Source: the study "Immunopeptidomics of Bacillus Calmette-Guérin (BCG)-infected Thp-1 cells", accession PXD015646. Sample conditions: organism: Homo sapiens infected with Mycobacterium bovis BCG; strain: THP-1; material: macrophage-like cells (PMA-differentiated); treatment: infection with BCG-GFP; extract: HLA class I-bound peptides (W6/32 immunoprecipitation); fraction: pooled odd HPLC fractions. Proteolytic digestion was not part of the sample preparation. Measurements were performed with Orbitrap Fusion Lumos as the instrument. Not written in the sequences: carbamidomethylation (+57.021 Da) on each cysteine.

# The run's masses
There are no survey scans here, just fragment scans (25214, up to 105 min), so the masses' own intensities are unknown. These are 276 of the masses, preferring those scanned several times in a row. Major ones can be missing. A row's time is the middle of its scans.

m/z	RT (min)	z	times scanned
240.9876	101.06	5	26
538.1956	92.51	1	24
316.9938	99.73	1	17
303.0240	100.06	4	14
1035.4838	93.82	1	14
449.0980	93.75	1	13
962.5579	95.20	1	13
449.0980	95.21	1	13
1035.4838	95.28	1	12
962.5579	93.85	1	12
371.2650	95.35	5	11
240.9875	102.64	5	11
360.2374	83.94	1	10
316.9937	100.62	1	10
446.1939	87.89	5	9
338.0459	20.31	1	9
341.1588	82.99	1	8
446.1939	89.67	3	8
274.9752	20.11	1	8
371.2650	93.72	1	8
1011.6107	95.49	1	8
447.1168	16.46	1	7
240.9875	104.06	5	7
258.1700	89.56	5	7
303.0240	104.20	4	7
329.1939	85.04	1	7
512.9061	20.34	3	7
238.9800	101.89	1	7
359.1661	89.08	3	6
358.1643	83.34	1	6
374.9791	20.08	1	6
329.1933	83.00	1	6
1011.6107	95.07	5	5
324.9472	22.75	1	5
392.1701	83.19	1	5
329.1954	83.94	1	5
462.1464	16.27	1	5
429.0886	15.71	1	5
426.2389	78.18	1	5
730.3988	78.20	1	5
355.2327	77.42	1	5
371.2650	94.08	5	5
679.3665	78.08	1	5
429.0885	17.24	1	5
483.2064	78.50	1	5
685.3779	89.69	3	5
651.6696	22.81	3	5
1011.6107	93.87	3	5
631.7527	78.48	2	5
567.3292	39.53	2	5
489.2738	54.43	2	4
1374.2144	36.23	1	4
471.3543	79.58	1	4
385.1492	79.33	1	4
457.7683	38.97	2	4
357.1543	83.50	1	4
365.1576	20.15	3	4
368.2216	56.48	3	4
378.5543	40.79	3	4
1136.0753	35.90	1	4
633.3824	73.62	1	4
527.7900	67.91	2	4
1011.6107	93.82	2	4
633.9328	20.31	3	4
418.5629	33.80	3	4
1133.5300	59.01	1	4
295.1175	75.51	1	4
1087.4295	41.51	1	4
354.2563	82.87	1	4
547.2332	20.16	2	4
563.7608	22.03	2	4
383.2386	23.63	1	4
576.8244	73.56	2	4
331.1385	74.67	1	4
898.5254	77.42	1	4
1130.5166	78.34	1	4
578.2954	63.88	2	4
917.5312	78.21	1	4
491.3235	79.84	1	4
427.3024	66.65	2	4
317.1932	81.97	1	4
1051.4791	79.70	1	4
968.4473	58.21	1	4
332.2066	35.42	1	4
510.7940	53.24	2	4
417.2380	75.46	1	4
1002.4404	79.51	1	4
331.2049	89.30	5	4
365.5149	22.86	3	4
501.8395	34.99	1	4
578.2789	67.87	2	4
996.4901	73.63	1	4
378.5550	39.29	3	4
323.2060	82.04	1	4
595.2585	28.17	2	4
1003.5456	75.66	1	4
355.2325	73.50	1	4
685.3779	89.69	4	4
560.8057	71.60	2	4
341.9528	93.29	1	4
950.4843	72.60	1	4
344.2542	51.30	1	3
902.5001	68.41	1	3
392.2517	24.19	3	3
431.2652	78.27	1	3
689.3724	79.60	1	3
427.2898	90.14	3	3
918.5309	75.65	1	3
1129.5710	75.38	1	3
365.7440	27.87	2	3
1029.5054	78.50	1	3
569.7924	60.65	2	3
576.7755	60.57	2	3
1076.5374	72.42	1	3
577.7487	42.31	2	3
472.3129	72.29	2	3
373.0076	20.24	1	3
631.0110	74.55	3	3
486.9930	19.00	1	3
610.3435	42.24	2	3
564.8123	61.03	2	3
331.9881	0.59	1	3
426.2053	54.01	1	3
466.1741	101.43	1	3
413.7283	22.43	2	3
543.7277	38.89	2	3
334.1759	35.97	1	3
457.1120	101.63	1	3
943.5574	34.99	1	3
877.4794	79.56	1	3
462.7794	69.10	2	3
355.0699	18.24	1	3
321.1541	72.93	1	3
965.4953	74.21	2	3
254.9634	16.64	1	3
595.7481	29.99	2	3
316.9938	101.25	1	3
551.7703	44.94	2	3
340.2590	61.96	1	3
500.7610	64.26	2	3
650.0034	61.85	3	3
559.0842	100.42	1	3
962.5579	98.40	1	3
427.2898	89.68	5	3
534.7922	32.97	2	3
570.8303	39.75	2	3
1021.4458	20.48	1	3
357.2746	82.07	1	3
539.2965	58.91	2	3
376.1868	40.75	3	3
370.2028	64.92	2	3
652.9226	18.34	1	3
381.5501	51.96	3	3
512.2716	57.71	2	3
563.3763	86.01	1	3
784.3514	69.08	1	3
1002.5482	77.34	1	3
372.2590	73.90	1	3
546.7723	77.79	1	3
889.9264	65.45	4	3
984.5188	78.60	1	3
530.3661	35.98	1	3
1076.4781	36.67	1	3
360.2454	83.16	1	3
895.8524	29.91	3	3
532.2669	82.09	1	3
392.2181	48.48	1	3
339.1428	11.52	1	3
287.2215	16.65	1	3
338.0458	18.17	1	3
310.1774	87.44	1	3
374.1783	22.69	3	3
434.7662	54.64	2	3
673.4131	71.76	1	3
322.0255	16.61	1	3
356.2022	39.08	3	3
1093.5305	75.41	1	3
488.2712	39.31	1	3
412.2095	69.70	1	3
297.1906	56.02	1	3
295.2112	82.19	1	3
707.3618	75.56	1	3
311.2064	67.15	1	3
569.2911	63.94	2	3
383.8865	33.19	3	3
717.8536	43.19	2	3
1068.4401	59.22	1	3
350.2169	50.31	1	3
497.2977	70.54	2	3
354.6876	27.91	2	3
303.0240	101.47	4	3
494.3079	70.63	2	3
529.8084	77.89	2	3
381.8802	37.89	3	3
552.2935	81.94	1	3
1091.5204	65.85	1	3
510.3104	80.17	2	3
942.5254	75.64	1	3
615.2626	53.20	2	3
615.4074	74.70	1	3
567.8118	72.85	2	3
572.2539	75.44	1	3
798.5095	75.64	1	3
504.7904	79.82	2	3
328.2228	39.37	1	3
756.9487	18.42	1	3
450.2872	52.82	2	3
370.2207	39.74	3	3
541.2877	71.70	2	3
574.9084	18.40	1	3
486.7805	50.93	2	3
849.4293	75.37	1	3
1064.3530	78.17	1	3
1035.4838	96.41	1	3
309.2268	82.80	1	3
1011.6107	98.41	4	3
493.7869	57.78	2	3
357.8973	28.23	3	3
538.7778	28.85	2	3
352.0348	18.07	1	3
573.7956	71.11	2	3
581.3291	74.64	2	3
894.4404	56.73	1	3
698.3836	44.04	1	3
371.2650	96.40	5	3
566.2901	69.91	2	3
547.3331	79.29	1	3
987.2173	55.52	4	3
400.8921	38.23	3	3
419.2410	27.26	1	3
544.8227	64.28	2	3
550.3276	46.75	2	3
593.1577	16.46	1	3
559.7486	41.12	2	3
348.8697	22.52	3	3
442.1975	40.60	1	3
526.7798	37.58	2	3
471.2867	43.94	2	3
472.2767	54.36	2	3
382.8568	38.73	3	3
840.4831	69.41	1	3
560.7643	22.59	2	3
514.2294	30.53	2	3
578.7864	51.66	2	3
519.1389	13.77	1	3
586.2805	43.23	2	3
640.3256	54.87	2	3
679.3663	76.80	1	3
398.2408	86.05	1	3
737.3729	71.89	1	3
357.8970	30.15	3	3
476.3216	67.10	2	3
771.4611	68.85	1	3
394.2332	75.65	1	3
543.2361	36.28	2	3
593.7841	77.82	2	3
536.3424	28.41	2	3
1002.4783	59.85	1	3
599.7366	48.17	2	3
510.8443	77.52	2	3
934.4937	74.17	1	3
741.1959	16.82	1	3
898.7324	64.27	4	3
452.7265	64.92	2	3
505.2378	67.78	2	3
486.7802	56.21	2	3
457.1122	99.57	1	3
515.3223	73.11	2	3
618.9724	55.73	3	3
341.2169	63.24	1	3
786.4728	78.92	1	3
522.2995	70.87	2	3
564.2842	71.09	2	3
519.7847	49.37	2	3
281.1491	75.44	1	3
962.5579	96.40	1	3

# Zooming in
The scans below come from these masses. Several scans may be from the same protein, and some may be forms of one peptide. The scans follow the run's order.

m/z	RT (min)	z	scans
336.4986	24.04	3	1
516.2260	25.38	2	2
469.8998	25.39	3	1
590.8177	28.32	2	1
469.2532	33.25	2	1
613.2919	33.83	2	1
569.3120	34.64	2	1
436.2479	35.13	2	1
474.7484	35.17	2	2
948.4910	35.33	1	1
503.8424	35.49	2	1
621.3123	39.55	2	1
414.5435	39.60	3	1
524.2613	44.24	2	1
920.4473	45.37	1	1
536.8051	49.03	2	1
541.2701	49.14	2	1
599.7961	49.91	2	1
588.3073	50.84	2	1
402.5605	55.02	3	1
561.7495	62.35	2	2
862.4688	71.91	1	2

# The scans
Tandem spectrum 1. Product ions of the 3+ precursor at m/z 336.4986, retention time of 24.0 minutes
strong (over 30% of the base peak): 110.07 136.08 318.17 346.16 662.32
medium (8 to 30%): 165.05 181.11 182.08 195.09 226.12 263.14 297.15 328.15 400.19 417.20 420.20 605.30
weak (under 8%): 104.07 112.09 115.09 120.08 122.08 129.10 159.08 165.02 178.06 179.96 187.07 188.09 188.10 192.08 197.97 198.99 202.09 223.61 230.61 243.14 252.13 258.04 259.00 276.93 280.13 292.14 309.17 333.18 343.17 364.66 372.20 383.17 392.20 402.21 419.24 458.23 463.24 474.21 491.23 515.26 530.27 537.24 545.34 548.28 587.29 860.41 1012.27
Rank 1: HAHGGERPF
How sure: 99%
Source protein: Zinc finger protein 786 (ZNF786, Q8N393, Homo sapiens)
What each peak is:
a3+: 318.17
immonium H: 110.07
b3+: 346.16
y6+: 662.32
int. HG: 195.09
a2+: 181.11
y2+: 263.14
y5+: 605.30
b3-H2O+: 328.15
y7++: 400.19
y3+: 419.24
immonium F: 120.08
b4++: 202.09
y4+: 548.28
b7-NH3++: 364.66
int. GER: 343.17
immonium R-NH3: 112.09
int. GE-CO: 159.08
y3-NH3+: 402.21
b5++: 230.61
y4-H2O+: 530.27
int. GE: 187.07
y5-H2O+: 587.29

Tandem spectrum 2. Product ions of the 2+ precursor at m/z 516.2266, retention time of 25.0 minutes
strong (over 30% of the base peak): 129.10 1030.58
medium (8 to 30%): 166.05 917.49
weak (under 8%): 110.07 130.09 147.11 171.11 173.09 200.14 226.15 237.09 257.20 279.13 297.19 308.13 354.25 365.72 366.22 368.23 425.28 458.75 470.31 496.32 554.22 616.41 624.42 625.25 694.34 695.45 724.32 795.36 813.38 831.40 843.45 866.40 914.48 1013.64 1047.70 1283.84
Rank 1: ATHEDAVAAM(ox)
How sure: 99%
Source protein: Heterogeneous nuclear ribonucleoprotein H (HNRNPH1, P31943, Homo sapiens) (or a close relative)
What each peak is:
y1+: 166.05
b8+: 795.36
b7+: 724.32
b6+: 625.25
y2+: 237.09
b9+: 866.40
b2+: 173.09
b5+: 554.22
immonium H: 110.07
y3+: 308.13

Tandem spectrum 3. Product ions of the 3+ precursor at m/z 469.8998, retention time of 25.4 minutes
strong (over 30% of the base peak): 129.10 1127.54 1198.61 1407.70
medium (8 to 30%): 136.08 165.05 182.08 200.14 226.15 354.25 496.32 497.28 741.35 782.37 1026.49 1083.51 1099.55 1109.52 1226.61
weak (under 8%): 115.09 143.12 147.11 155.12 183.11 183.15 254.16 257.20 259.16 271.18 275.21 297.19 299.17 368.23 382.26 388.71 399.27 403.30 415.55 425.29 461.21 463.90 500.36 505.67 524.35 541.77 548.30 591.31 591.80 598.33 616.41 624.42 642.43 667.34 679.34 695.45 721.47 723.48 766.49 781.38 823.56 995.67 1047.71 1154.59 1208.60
Rank 1: RPKDEDERTVY
How sure: 99%
Source protein: La-related protein 7 (LARP7, Q4G0J3, Homo sapiens)
What each peak is:
a10+: 1198.61
b9+: 1127.54
b10+: 1226.61
a9+: 1099.55
y1+: 182.08
b9-H2O+: 1109.52
b8+: 1026.49
immonium Y: 136.08
y6+: 782.37
b4+: 497.28
b6+: 741.35
y5+: 667.34
b10-H2O+: 1208.60
b2+: 254.16
b3+: 382.26
precursor-H2O+++: 463.90

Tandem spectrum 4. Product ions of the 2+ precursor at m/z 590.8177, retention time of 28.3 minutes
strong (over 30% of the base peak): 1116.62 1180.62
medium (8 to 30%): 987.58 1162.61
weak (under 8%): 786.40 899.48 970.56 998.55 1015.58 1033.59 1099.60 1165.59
Rank 1: RAYQRQLVM(ox)
How sure: 60%
Source protein: Protein transport protein Sec24D (SEC24D, O94855, Homo sapiens), if the peptide is right
What each peak is:
precursor+: 1180.62
a8+: 987.58
b8+: 1015.58
b6-NH3+: 786.40
b7-NH3+: 899.48
b8-NH3+: 998.55

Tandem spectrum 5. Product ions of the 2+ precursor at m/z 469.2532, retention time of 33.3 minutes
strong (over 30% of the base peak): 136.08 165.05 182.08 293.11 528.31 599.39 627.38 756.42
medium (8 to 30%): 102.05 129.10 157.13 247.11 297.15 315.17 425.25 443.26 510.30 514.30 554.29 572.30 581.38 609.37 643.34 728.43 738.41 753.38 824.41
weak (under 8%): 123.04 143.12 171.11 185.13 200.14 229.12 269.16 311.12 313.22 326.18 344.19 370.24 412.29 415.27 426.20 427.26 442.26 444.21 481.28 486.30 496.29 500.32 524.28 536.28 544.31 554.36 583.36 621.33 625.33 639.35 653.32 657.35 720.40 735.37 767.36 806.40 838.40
Rank 1: LAKGGTVEY
How sure: 99%
Source protein: Piezo-type mechanosensitive ion channel component 1 (PIEZO1, Q92508, Homo sapiens)
What each peak is:
y1+: 182.08
y2-H2O+: 293.11
b7+: 627.38
immonium Y: 136.08
b8+: 756.42
a7+: 599.39
b6+: 528.31
y7+: 753.38
y8+: 824.41
b7-H2O+: 609.37
immonium E: 102.05
b6-H2O+: 510.30
b8-H2O+: 738.41
a2+: 157.13
int. GGTV: 315.17
a8+: 728.43
b2+: 185.13
int. KGGT: 344.19
int. VE: 229.12
b5+: 427.26
y8-H2O+: 806.40
y2+: 311.12
y7-H2O+: 735.37
int. AK: 200.14
a6+: 500.32
b3+: 313.22
b4+: 370.24

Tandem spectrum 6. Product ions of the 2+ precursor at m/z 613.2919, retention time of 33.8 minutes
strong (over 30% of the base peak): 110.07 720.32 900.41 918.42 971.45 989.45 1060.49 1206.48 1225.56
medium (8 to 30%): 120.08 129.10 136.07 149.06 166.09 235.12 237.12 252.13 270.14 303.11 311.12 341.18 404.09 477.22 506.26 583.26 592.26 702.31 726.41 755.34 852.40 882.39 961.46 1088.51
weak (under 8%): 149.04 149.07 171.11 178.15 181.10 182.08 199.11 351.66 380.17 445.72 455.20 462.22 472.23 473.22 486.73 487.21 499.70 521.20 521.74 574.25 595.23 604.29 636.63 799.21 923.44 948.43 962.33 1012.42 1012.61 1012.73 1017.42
Rank 1: HPYGHQPTAAF
How sure: 99%
Source protein: Serine/threonine-protein kinase SIK3 (SIK3, Q9Y2K2, Homo sapiens)
What each peak is:
b6+: 720.32
b9-H2O+: 971.45
b8-H2O+: 900.41
b9+: 989.45
b10+: 1060.49
immonium H: 110.07
b8+: 918.42
precursor+: 1225.56
y5+: 506.26
y10+: 1088.51
b2+: 235.12
int. PYGHQ: 583.26
b6-H2O+: 702.31
a9+: 961.46
b5+: 592.26
y1+: 166.09
immonium F: 120.08
int. PTAA: 341.18
int. PTA-H2O: 252.13
y2+: 237.12
int. PTA: 270.14
immonium Y: 136.07
b5-H2O+: 574.25
b3-H2O+: 380.17
b4+: 455.20
int. PT-H2O: 181.10
b10-H2O++: 521.74
int. PT: 199.11
b6-H2O++: 351.66
int. PT-CO: 171.11

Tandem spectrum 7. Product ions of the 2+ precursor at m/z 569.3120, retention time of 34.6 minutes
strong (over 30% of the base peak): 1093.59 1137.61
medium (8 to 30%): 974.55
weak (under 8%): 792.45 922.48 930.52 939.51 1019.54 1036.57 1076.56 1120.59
Rank 1: TPIRNRAFY
How sure: 90%
Source protein: PDZ and LIM domain protein 7 (PDLIM7, Q9NR12, Homo sapiens)
What each peak is:
precursor+: 1137.61
y8-NH3+: 1019.54
b7-NH3+: 792.45
y7+: 939.51
y7-NH3+: 922.48
y8+: 1036.57

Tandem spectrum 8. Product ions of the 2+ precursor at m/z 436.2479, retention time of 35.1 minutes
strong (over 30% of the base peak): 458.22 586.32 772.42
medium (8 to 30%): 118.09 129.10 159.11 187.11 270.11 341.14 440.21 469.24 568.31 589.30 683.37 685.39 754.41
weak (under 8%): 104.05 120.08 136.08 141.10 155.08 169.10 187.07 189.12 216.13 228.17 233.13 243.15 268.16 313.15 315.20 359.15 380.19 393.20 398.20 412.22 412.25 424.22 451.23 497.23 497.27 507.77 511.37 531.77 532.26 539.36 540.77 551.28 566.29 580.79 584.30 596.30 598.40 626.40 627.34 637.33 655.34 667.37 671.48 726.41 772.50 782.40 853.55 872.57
Rank 1: VSVKPGDAV
How sure: 99%
Source protein: Propionyl-CoA carboxylase alpha chain, mitochondrial (PCCA, P05165, Homo sapiens)
What each peak is:
y5+: 458.22
y8+: 772.42
y6+: 586.32
int. PGDA: 341.14
y7+: 685.39
a2+: 159.11
b8+: 754.41
b2+: 187.11
y1+: 118.09
b7+: 683.37
int. PGD: 270.11
y6-H2O+: 568.31
y5-H2O+: 440.21
int. KPGD: 398.20
y2+: 189.12
int. VK: 228.17
b3-H2O+: 268.16
a8+: 726.41
int. PG: 155.08
int. SVK: 315.20
y7-H2O+: 667.37
int. SVKP: 412.25
int. DA: 187.07
b2-H2O+: 169.10

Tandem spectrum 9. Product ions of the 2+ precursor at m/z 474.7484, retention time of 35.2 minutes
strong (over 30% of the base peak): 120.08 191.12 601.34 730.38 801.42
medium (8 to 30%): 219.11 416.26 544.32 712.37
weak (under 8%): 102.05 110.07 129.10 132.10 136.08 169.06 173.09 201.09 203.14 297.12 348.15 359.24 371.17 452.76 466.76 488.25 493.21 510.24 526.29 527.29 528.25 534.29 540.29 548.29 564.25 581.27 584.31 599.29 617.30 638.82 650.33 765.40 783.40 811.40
Rank 1: FAEGQGRAL
How sure: 99%
Source protein: Piezo-type mechanosensitive ion channel component 1 (PIEZO1, Q92508, Homo sapiens)
What each peak is:
y7+: 730.38
y6+: 601.34
immonium F: 120.08
y8+: 801.42
a2+: 191.12
b2+: 219.11
y4+: 416.26
y7-H2O+: 712.37
y5+: 544.32
int. AE: 201.09
y6-NH3+: 584.31
y5-NH3+: 527.29
b3+: 348.15
int. AE-CO: 173.09
y1+: 132.10
immonium E: 102.05
y2+: 203.14
y3+: 359.24

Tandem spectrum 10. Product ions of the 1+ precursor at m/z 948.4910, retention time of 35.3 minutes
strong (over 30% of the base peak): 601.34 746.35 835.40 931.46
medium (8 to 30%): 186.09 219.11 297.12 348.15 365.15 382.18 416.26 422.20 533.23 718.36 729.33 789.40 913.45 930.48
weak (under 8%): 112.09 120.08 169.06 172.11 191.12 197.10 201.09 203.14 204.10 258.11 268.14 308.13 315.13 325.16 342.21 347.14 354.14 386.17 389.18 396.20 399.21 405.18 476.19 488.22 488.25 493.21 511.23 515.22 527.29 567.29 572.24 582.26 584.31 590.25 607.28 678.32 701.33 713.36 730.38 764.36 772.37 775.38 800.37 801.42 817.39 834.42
The same neutral mass as scan 9, at another charge and at about the same time. Recurring here: scan 9's b2+, b3+, y2+, y4+, y6+, y7+ and y8+.
Rank 1: FAEGQGRAL
How sure: 99%
Source protein: Piezo-type mechanosensitive ion channel component 1 (PIEZO1, Q92508, Homo sapiens)
What each peak is:
y6+: 601.34
b7+: 746.35
precursor-NH3+: 931.46
a8+: 789.40
precursor-H2O+: 930.48
a7+: 718.36
b2+: 219.11
int. EGQ-H2O: 297.12
b7-NH3+: 729.33
int. GQ: 186.09
y4+: 416.26
b3+: 348.15
b5+: 533.23
b8-NH3+: 800.37
a2+: 191.12
b8+: 817.39
int. EGQ: 315.13
y7+: 730.38
immonium F: 120.08
b4+: 405.18
y6-NH3+: 584.31
y5-NH3+: 527.29
int. GQGR: 399.21
int. AEGQ: 386.17
b6-H2O+: 572.24
y7-NH3+: 713.36
y8+: 801.42
b5-H2O+: 515.22
int. AE: 201.09
b6+: 590.25
int. AEG: 258.11
immonium R-NH3: 112.09
y2+: 203.14

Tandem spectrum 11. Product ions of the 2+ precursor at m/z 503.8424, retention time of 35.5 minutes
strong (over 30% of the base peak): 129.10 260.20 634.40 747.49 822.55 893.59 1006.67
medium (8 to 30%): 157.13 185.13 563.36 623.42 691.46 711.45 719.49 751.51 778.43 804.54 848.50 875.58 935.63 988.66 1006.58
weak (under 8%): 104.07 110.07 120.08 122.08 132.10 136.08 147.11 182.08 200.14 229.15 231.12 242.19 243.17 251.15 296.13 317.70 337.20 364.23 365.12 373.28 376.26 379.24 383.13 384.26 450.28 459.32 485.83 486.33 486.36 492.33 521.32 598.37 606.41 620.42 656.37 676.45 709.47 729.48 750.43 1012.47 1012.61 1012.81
Rank 1: ALAKHLIKI
How sure: 99%
Source protein: EH domain-containing protein 4 (EHD4, Q9H223, Homo sapiens)
What each peak is:
precursor+: 1006.67
b7+: 747.49
y7+: 822.55
b6+: 634.40
y2+: 260.20
b8+: 875.58
a2+: 157.13
a7+: 719.49
b2+: 185.13
y8+: 935.63
y5+: 623.42
y6+: 751.51
int. KHLI: 492.33
int. HLI: 364.23
b5+: 521.32
int. HL: 251.15
int. LAKH: 450.28
int. AK: 200.14
y2-NH3+: 243.17
a6+: 606.41
y2-H2O+: 242.19
immonium H: 110.07
y3+: 373.28
y4+: 486.36
y1+: 132.10
b7-H2O+: 729.48
y6++: 376.26
int. AKH: 337.20
b6++: 317.70
int. KHL: 379.24
b4+: 384.26

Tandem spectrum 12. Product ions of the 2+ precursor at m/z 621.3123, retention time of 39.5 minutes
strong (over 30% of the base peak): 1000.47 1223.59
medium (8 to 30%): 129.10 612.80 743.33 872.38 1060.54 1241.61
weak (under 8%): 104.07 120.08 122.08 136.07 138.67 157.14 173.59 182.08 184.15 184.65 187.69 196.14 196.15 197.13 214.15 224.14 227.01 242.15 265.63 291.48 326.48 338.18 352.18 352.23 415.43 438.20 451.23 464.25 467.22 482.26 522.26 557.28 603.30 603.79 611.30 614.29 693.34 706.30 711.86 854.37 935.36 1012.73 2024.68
Rank 1: QLKEEFERY
How sure: 99%
Source protein: GRIP and coiled-coil domain-containing protein 1 (GCC1, Q96CN9, Homo sapiens)
What each peak is:
y7+: 1000.47
y6+: 872.38
precursor-NH3++: 612.80
y5+: 743.33
precursor+: 1241.61
b8+: 1060.54
a2+: 214.15
y4+: 614.29
b2-H2O+: 224.14
immonium Y: 136.07
b4-NH3+: 482.26
y3+: 467.22
b8-NH3++: 522.26
b3-H2O+: 352.23
y1+: 182.08
y6-H2O+: 854.37
y8++: 557.28
b2+: 242.15
y2+: 338.18
b5-NH3+: 611.30
immonium F: 120.08

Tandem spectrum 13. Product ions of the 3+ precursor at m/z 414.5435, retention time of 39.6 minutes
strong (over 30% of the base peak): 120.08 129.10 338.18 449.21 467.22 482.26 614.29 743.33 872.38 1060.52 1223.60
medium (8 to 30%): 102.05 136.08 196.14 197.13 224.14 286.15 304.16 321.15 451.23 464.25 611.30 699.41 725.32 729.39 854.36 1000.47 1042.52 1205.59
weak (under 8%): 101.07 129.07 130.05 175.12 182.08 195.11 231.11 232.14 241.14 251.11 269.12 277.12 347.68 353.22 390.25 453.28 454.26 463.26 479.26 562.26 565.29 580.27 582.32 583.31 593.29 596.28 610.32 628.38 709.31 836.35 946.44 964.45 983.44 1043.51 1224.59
The same neutral mass as scan 12, at another charge and at about the same time. Shared peaks include that scan's y1+, y2+, y3+, y4+, y5+, y6+ and y7+.
Rank 1: QLKEEFERY
How sure: 99%
Source protein: GRIP and coiled-coil domain-containing protein 1 (GCC1, Q96CN9, Homo sapiens)
What each peak is:
y3+: 467.22
y4+: 614.29
immonium F: 120.08
y6+: 872.38
b4-NH3+: 482.26
y5+: 743.33
y2+: 338.18
y3-H2O+: 449.21
y7+: 1000.47
b5-NH3+: 611.30
immonium E: 102.05
y5-H2O+: 725.32
int. ER: 286.15
y6-H2O+: 854.36
immonium Y: 136.08
y2-NH3+: 321.15
b8-H2O+: 1042.52
b2-H2O+: 224.14
y7-NH3+: 983.44
b3-NH3+: 353.22
b5-H2O+: 610.32
y1+: 182.08
b8-NH3+: 1043.51
a1+: 101.07
y4-H2O+: 596.28
b4-H2O++: 241.14
int. EFER: 562.26
int. EF: 277.12

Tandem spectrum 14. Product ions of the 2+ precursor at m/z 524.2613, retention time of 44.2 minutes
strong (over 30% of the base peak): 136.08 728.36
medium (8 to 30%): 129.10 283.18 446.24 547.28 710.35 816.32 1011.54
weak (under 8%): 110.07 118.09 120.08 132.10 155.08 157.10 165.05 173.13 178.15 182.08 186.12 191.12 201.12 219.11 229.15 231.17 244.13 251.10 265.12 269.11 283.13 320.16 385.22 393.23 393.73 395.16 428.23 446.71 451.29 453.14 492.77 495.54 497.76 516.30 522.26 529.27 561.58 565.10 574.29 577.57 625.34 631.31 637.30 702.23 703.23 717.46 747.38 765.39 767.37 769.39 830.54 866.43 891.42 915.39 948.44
Rank 1: VGYPGKYTY
How sure: 99%
Source protein: Anoctamin-5 (ANO5, Q75V66, Homo sapiens)
What each peak is:
y6+: 728.36
immonium Y: 136.08
a2+: 129.10
int. PGK: 283.18
int. YPGK: 446.24
y6-H2O+: 710.35
int. PGKYT: 547.28
y1+: 182.08
y8+: 948.44
b2+: 157.10
y5+: 631.31
b8+: 866.43
y4+: 574.29
y7+: 891.42
y2+: 283.13
b7-H2O+: 747.38
int. GK: 186.12
b3+: 320.16
b7+: 765.39
int. PG: 155.08
y2-H2O+: 265.12

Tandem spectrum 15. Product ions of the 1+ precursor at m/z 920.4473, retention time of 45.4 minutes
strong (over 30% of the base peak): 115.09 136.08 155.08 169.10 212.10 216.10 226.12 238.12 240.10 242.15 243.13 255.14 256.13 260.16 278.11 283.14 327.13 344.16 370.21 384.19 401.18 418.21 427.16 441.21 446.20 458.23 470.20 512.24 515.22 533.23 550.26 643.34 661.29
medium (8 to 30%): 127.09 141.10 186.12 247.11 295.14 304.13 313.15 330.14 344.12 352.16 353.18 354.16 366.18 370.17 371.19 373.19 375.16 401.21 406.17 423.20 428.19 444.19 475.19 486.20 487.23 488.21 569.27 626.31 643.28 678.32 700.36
Rank 1: YGGPASQQL
How sure: 99%
Source protein: Heterogeneous nuclear ribonucleoprotein H (HNRNPH1, P31943, Homo sapiens) (or a close relative)
What each peak is:
int. GGPA: 283.14
y3-H2O+: 370.21
a5+: 418.21
int. GGP: 212.10
b5+: 446.20
int. PASQ: 384.19
int. PAS: 256.13
y6+: 643.34
y2-H2O+: 242.15
b6-H2O+: 515.22
y2+: 260.16
int. PAS-H2O: 238.12
b6+: 533.23
int. GPA: 226.12
immonium Y: 136.08
b3+: 278.11
b7+: 661.29
int. SQQ: 344.16
y4-NH3+: 458.23
int. PASQQ: 512.24
b7-H2O+: 643.28
int. GPAS: 313.15
y6-NH3+: 626.31
b4+: 375.16
y7+: 700.36
b5-H2O+: 428.19

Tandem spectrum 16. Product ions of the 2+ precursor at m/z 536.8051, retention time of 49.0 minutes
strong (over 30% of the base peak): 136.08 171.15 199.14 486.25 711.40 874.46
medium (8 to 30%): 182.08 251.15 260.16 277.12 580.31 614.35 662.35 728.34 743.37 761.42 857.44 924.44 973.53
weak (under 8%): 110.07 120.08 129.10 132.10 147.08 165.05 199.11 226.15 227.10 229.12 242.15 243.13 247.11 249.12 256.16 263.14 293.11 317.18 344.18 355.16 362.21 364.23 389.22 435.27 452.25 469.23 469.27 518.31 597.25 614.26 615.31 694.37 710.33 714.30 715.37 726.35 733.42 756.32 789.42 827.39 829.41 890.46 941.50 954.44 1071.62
Rank 1: VVYPKPEQL
How sure: 99%
Source protein: Transmembrane protein 50B (TMEM50B, P56557, Homo sapiens)
What each peak is:
y7+: 874.46
y6+: 711.40
a2+: 171.15
y4+: 486.25
immonium Y: 136.08
b2+: 199.14
y7-NH3+: 857.44
y2+: 260.16
y5+: 614.35
int. PKPEQ: 580.31
y8+: 973.53
int. PE: 227.10
y6-NH3+: 694.37
int. PK: 226.15
int. PEQ: 355.16
int. YPK: 389.22
y2-NH3+: 243.13
y4-NH3+: 469.23
y1+: 132.10
y2-H2O+: 242.15
b3+: 362.21
b8+: 941.50
int. PKPE: 452.25
int. VY: 263.14
int. PE-CO: 199.11

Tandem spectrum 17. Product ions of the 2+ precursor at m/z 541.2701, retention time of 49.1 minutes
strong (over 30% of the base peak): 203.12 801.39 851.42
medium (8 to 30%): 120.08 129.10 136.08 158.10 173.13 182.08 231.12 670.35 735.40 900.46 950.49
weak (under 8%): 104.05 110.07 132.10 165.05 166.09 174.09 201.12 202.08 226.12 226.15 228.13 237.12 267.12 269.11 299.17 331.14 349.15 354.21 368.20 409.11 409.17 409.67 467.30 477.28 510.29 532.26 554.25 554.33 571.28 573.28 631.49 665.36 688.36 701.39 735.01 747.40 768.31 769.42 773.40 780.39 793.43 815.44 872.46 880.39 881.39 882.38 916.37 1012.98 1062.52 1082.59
Rank 1: MVADRVEVY
How sure: 99%
Source protein: Heat shock protein 75 kDa, mitochondrial (TRAP1, Q12931, Homo sapiens)
What each peak is:
y7+: 851.42
a2+: 203.12
b7+: 801.39
y8+: 950.49
b8+: 900.46
y1+: 182.08
immonium Y: 136.08
b2+: 231.12
y6+: 780.39
immonium M: 104.05
a7+: 773.40
a8+: 872.46
y5+: 665.36
b5+: 573.28
precursor-H2O++: 532.26

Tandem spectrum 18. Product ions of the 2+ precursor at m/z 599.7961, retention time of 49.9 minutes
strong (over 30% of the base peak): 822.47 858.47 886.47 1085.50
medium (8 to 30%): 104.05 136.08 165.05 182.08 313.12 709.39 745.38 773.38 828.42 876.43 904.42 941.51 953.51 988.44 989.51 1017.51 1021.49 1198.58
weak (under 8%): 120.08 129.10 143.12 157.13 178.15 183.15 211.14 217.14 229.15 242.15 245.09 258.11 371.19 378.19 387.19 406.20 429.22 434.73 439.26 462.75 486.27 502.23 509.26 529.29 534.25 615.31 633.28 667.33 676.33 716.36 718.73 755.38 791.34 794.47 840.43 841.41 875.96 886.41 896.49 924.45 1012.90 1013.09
Rank 1: LPM(ox)KETGLMY
How sure: 99%
Source protein: DNA-dependent protein kinase catalytic subunit (PRKDC, P78527, Homo sapiens)
What each peak is:
y9+: 1085.50
b8+: 886.47
a8+: 858.47
b8-CH4SO+: 822.47
y1+: 182.08
y2+: 313.12
b7+: 773.38
b9-CH4SO+: 953.51
immonium M: 104.05
immonium Y: 136.08
b9+: 1017.51
y8+: 988.44
precursor+: 1198.58
y9-CH4SO+: 1021.49
a9+: 989.51
a7+: 745.38
b7-CH4SO+: 709.39
a2+: 183.15
y7+: 841.41
y9-H2O++: 534.25
b7++: 387.19
b2+: 211.14
b6+: 716.36
int. PM(ox): 245.09
b7-H2O+: 755.38
b5+: 615.31
b8-H2O++: 434.73
b9++: 509.26
int. PM(ox)KE: 502.23
b4+: 486.27
b7-H2O++: 378.19

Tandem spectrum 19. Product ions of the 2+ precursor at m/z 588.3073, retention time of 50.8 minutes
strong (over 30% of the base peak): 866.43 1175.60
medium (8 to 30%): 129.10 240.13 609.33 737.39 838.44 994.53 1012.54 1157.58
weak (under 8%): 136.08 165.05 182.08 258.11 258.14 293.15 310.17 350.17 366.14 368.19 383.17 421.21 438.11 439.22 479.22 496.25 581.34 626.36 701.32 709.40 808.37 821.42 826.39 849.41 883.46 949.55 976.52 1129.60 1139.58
Rank 1: (pyro)-QDRLLQEKY
How sure: 99%
Source protein: LIM domain only protein 7 (LMO7, Q8WWI1, Homo sapiens)
What each peak is:
precursor+: 1175.60
b7+: 866.43
b6+: 737.39
b5+: 609.33
a7+: 838.44
b8+: 994.53
int. EK-H2O: 240.13
y2+: 310.17
b7-NH3+: 849.41
a6+: 709.40
b4+: 496.25
a5+: 581.34
y1+: 182.08
immonium Y: 136.08
y3+: 439.22
y7+: 949.55
b4-NH3+: 479.22
int. EK: 258.14
y3-H2O+: 421.21
b3+: 383.17
b8-H2O+: 976.52
int. QE: 258.11
y2-NH3+: 293.15
b3-NH3+: 366.14

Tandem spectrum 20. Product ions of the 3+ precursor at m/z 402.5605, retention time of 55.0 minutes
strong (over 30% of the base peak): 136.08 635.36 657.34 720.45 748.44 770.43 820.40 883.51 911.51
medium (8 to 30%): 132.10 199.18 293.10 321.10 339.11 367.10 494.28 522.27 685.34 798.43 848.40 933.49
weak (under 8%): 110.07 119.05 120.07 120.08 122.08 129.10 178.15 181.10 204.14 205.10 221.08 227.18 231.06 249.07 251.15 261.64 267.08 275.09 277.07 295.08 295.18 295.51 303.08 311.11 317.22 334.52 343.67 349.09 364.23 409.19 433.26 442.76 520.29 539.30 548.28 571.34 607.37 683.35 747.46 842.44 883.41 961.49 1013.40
Rank 1: ILHDRLYYL
How sure: 99%
Source protein: Prenylcysteine oxidase 1 (PCYOX1, Q9UHG3, Homo sapiens)
What each peak is:
immonium Y: 136.08
a7+: 883.51
b7+: 911.51
b6+: 748.44
b5+: 635.36
a6+: 720.45
y1+: 132.10
a2+: 199.18
int. LHDR: 522.27
a5+: 607.37
y7-H2O+: 961.49
int. HDR: 409.19
immonium H: 110.07
b2+: 227.18
b3+: 364.23
int. DRLY: 548.28
int. RLY: 433.26
y6+: 842.44
int. LH: 251.15

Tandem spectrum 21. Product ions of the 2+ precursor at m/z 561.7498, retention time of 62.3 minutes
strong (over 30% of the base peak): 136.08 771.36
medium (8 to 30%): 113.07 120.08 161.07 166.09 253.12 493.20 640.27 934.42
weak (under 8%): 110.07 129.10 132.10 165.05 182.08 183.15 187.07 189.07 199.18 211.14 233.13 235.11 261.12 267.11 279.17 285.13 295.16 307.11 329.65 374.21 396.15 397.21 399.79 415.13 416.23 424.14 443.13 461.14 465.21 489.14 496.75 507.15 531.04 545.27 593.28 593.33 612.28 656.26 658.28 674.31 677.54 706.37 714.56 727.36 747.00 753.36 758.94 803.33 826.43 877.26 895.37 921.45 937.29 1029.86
Rank 1: GMYPEEHFI
How sure: 99%
Source protein: Polyunsaturated fatty acid 5-lipoxygenase (ALOX5, P09917, Homo sapiens)
What each peak is:
y6+: 771.36
immonium Y: 136.08
y7+: 934.42
immonium F: 120.08
int. PEEHF: 640.27
int. PEEH: 493.20
a2+: 161.07
y3+: 416.23
b2+: 189.07
int. YP-CO: 233.13
int. YP: 261.12
int. EH: 267.11
immonium H: 110.07
y4+: 545.27
y6-H2O+: 753.36
y5+: 674.31
y1+: 132.10
int. HF: 285.13
int. EEH: 396.15
y2+: 279.17

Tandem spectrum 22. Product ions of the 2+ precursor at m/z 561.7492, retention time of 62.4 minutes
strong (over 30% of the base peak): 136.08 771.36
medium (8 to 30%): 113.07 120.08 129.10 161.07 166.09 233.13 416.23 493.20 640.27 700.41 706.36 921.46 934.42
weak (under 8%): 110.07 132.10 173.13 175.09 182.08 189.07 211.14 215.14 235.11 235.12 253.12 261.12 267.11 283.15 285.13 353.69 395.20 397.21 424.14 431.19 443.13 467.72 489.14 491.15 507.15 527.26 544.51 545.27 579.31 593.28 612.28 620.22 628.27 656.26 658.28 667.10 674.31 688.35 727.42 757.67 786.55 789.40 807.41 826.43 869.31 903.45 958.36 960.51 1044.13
The same precursor as scan 21 and at about the same time. The peaks in common include that scan's b2+, y1+, y3+, y4+, y5+, y6+ and y7+.
Rank 1: GMYPEEHFI
How sure: 99%
Source protein: Polyunsaturated fatty acid 5-lipoxygenase (ALOX5, P09917, Homo sapiens)
What each peak is:
y6+: 771.36
immonium Y: 136.08
immonium F: 120.08
int. PEEHF: 640.27
y7+: 934.42
int. PEEH: 493.20
a2+: 161.07
int. YP-CO: 233.13
y3+: 416.23
b2+: 189.07
int. YP: 261.12
y1+: 132.10
y7++: 467.72
y4+: 545.27
immonium H: 110.07
y5+: 674.31
y4-H2O+: 527.26
int. HF: 285.13
int. EH: 267.11

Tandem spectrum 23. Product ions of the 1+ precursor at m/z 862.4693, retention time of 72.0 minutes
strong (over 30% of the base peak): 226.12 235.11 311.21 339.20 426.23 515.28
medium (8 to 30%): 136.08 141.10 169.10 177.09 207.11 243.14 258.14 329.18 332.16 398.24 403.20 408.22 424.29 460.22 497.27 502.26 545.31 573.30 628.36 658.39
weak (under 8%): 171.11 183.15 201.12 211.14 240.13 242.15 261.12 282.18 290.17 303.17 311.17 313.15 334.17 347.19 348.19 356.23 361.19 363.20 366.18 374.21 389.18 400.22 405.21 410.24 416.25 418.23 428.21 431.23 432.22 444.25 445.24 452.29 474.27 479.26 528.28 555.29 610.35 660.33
Rank 1: YALPAGLSA
How sure: 99%
Source protein: Tribbles homolog 3 (TRIB3, Q96RU7, Homo sapiens)
What each peak is:
y6+: 515.28
int. PAG: 226.12
int. LPAG: 339.20
b2+: 235.11
int. PAGLS: 426.23
b6+: 573.30
a6+: 545.31
y2+: 177.09
y4-H2O+: 329.18
y6-H2O+: 497.27
y7+: 628.36
a2+: 207.11
immonium Y: 136.08
int. GLS: 258.14
b3+: 348.19
int. ALP: 282.18
y5+: 418.23
int. AGL: 242.15
y4+: 347.19
y5-H2O+: 400.22
y3+: 290.17
y7-H2O+: 610.35
b4+: 445.24
b6-H2O+: 555.29
int. GLS-H2O: 240.13

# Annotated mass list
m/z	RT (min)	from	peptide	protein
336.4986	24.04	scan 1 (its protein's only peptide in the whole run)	HAHGGERPF	ZNF786 (rests on one peptide)
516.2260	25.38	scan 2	ATHEDAVAAM(ox)	HNRNPH1 (or a close relative)
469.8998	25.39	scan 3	RPKDEDERTVY	LARP7
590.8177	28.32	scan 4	RAYQRQLVM(ox) (uncertain)	SEC24D, if the peptide is right
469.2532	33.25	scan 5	LAKGGTVEY	PIEZO1
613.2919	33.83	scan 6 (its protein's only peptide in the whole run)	HPYGHQPTAAF	SIK3 (rests on one peptide)
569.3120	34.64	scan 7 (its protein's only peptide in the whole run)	TPIRNRAFY	PDLIM7 (rests on one peptide)
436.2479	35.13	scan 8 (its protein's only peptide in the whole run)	VSVKPGDAV	PCCA (rests on one peptide)
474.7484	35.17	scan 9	FAEGQGRAL	PIEZO1
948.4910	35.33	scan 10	FAEGQGRAL	PIEZO1
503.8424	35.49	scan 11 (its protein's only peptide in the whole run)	ALAKHLIKI	EHD4 (rests on one peptide)
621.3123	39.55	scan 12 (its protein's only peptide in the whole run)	QLKEEFERY	GCC1 (rests on one peptide)
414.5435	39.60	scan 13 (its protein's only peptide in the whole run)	QLKEEFERY	GCC1 (rests on one peptide)
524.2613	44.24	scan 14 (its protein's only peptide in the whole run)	VGYPGKYTY	ANO5 (rests on one peptide)
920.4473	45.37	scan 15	YGGPASQQL	HNRNPH1 (or a close relative)
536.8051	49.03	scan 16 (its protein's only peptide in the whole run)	VVYPKPEQL	TMEM50B (rests on one peptide)
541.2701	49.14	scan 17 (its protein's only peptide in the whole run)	MVADRVEVY	TRAP1 (rests on one peptide)
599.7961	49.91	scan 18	LPM(ox)KETGLMY	PRKDC
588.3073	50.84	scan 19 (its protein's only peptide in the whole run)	(pyro)-QDRLLQEKY	LMO7 (rests on one peptide)
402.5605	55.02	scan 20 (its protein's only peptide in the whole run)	ILHDRLYYL	PCYOX1 (rests on one peptide)
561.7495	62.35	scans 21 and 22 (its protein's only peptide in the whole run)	GMYPEEHFI	ALOX5 (rests on one peptide)
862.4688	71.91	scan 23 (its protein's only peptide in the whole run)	YALPAGLSA	TRIB3 (rests on one peptide)

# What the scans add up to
- Scans 2 and 15: 2 peptides of Heterogeneous nuclear ribonucleoprotein H (HNRNPH1, P31943, Homo sapiens). These scans cover residues 336-345 and 408-416 of its 449 residues. Each could also come from a close relative.
- Scans 5, 9 and 10: 2 peptides of Piezo-type mechanosensitive ion channel component 1 (PIEZO1, Q92508, Homo sapiens). These scans cover residues 1665-1673 and 2311-2319 of its 2521 residues.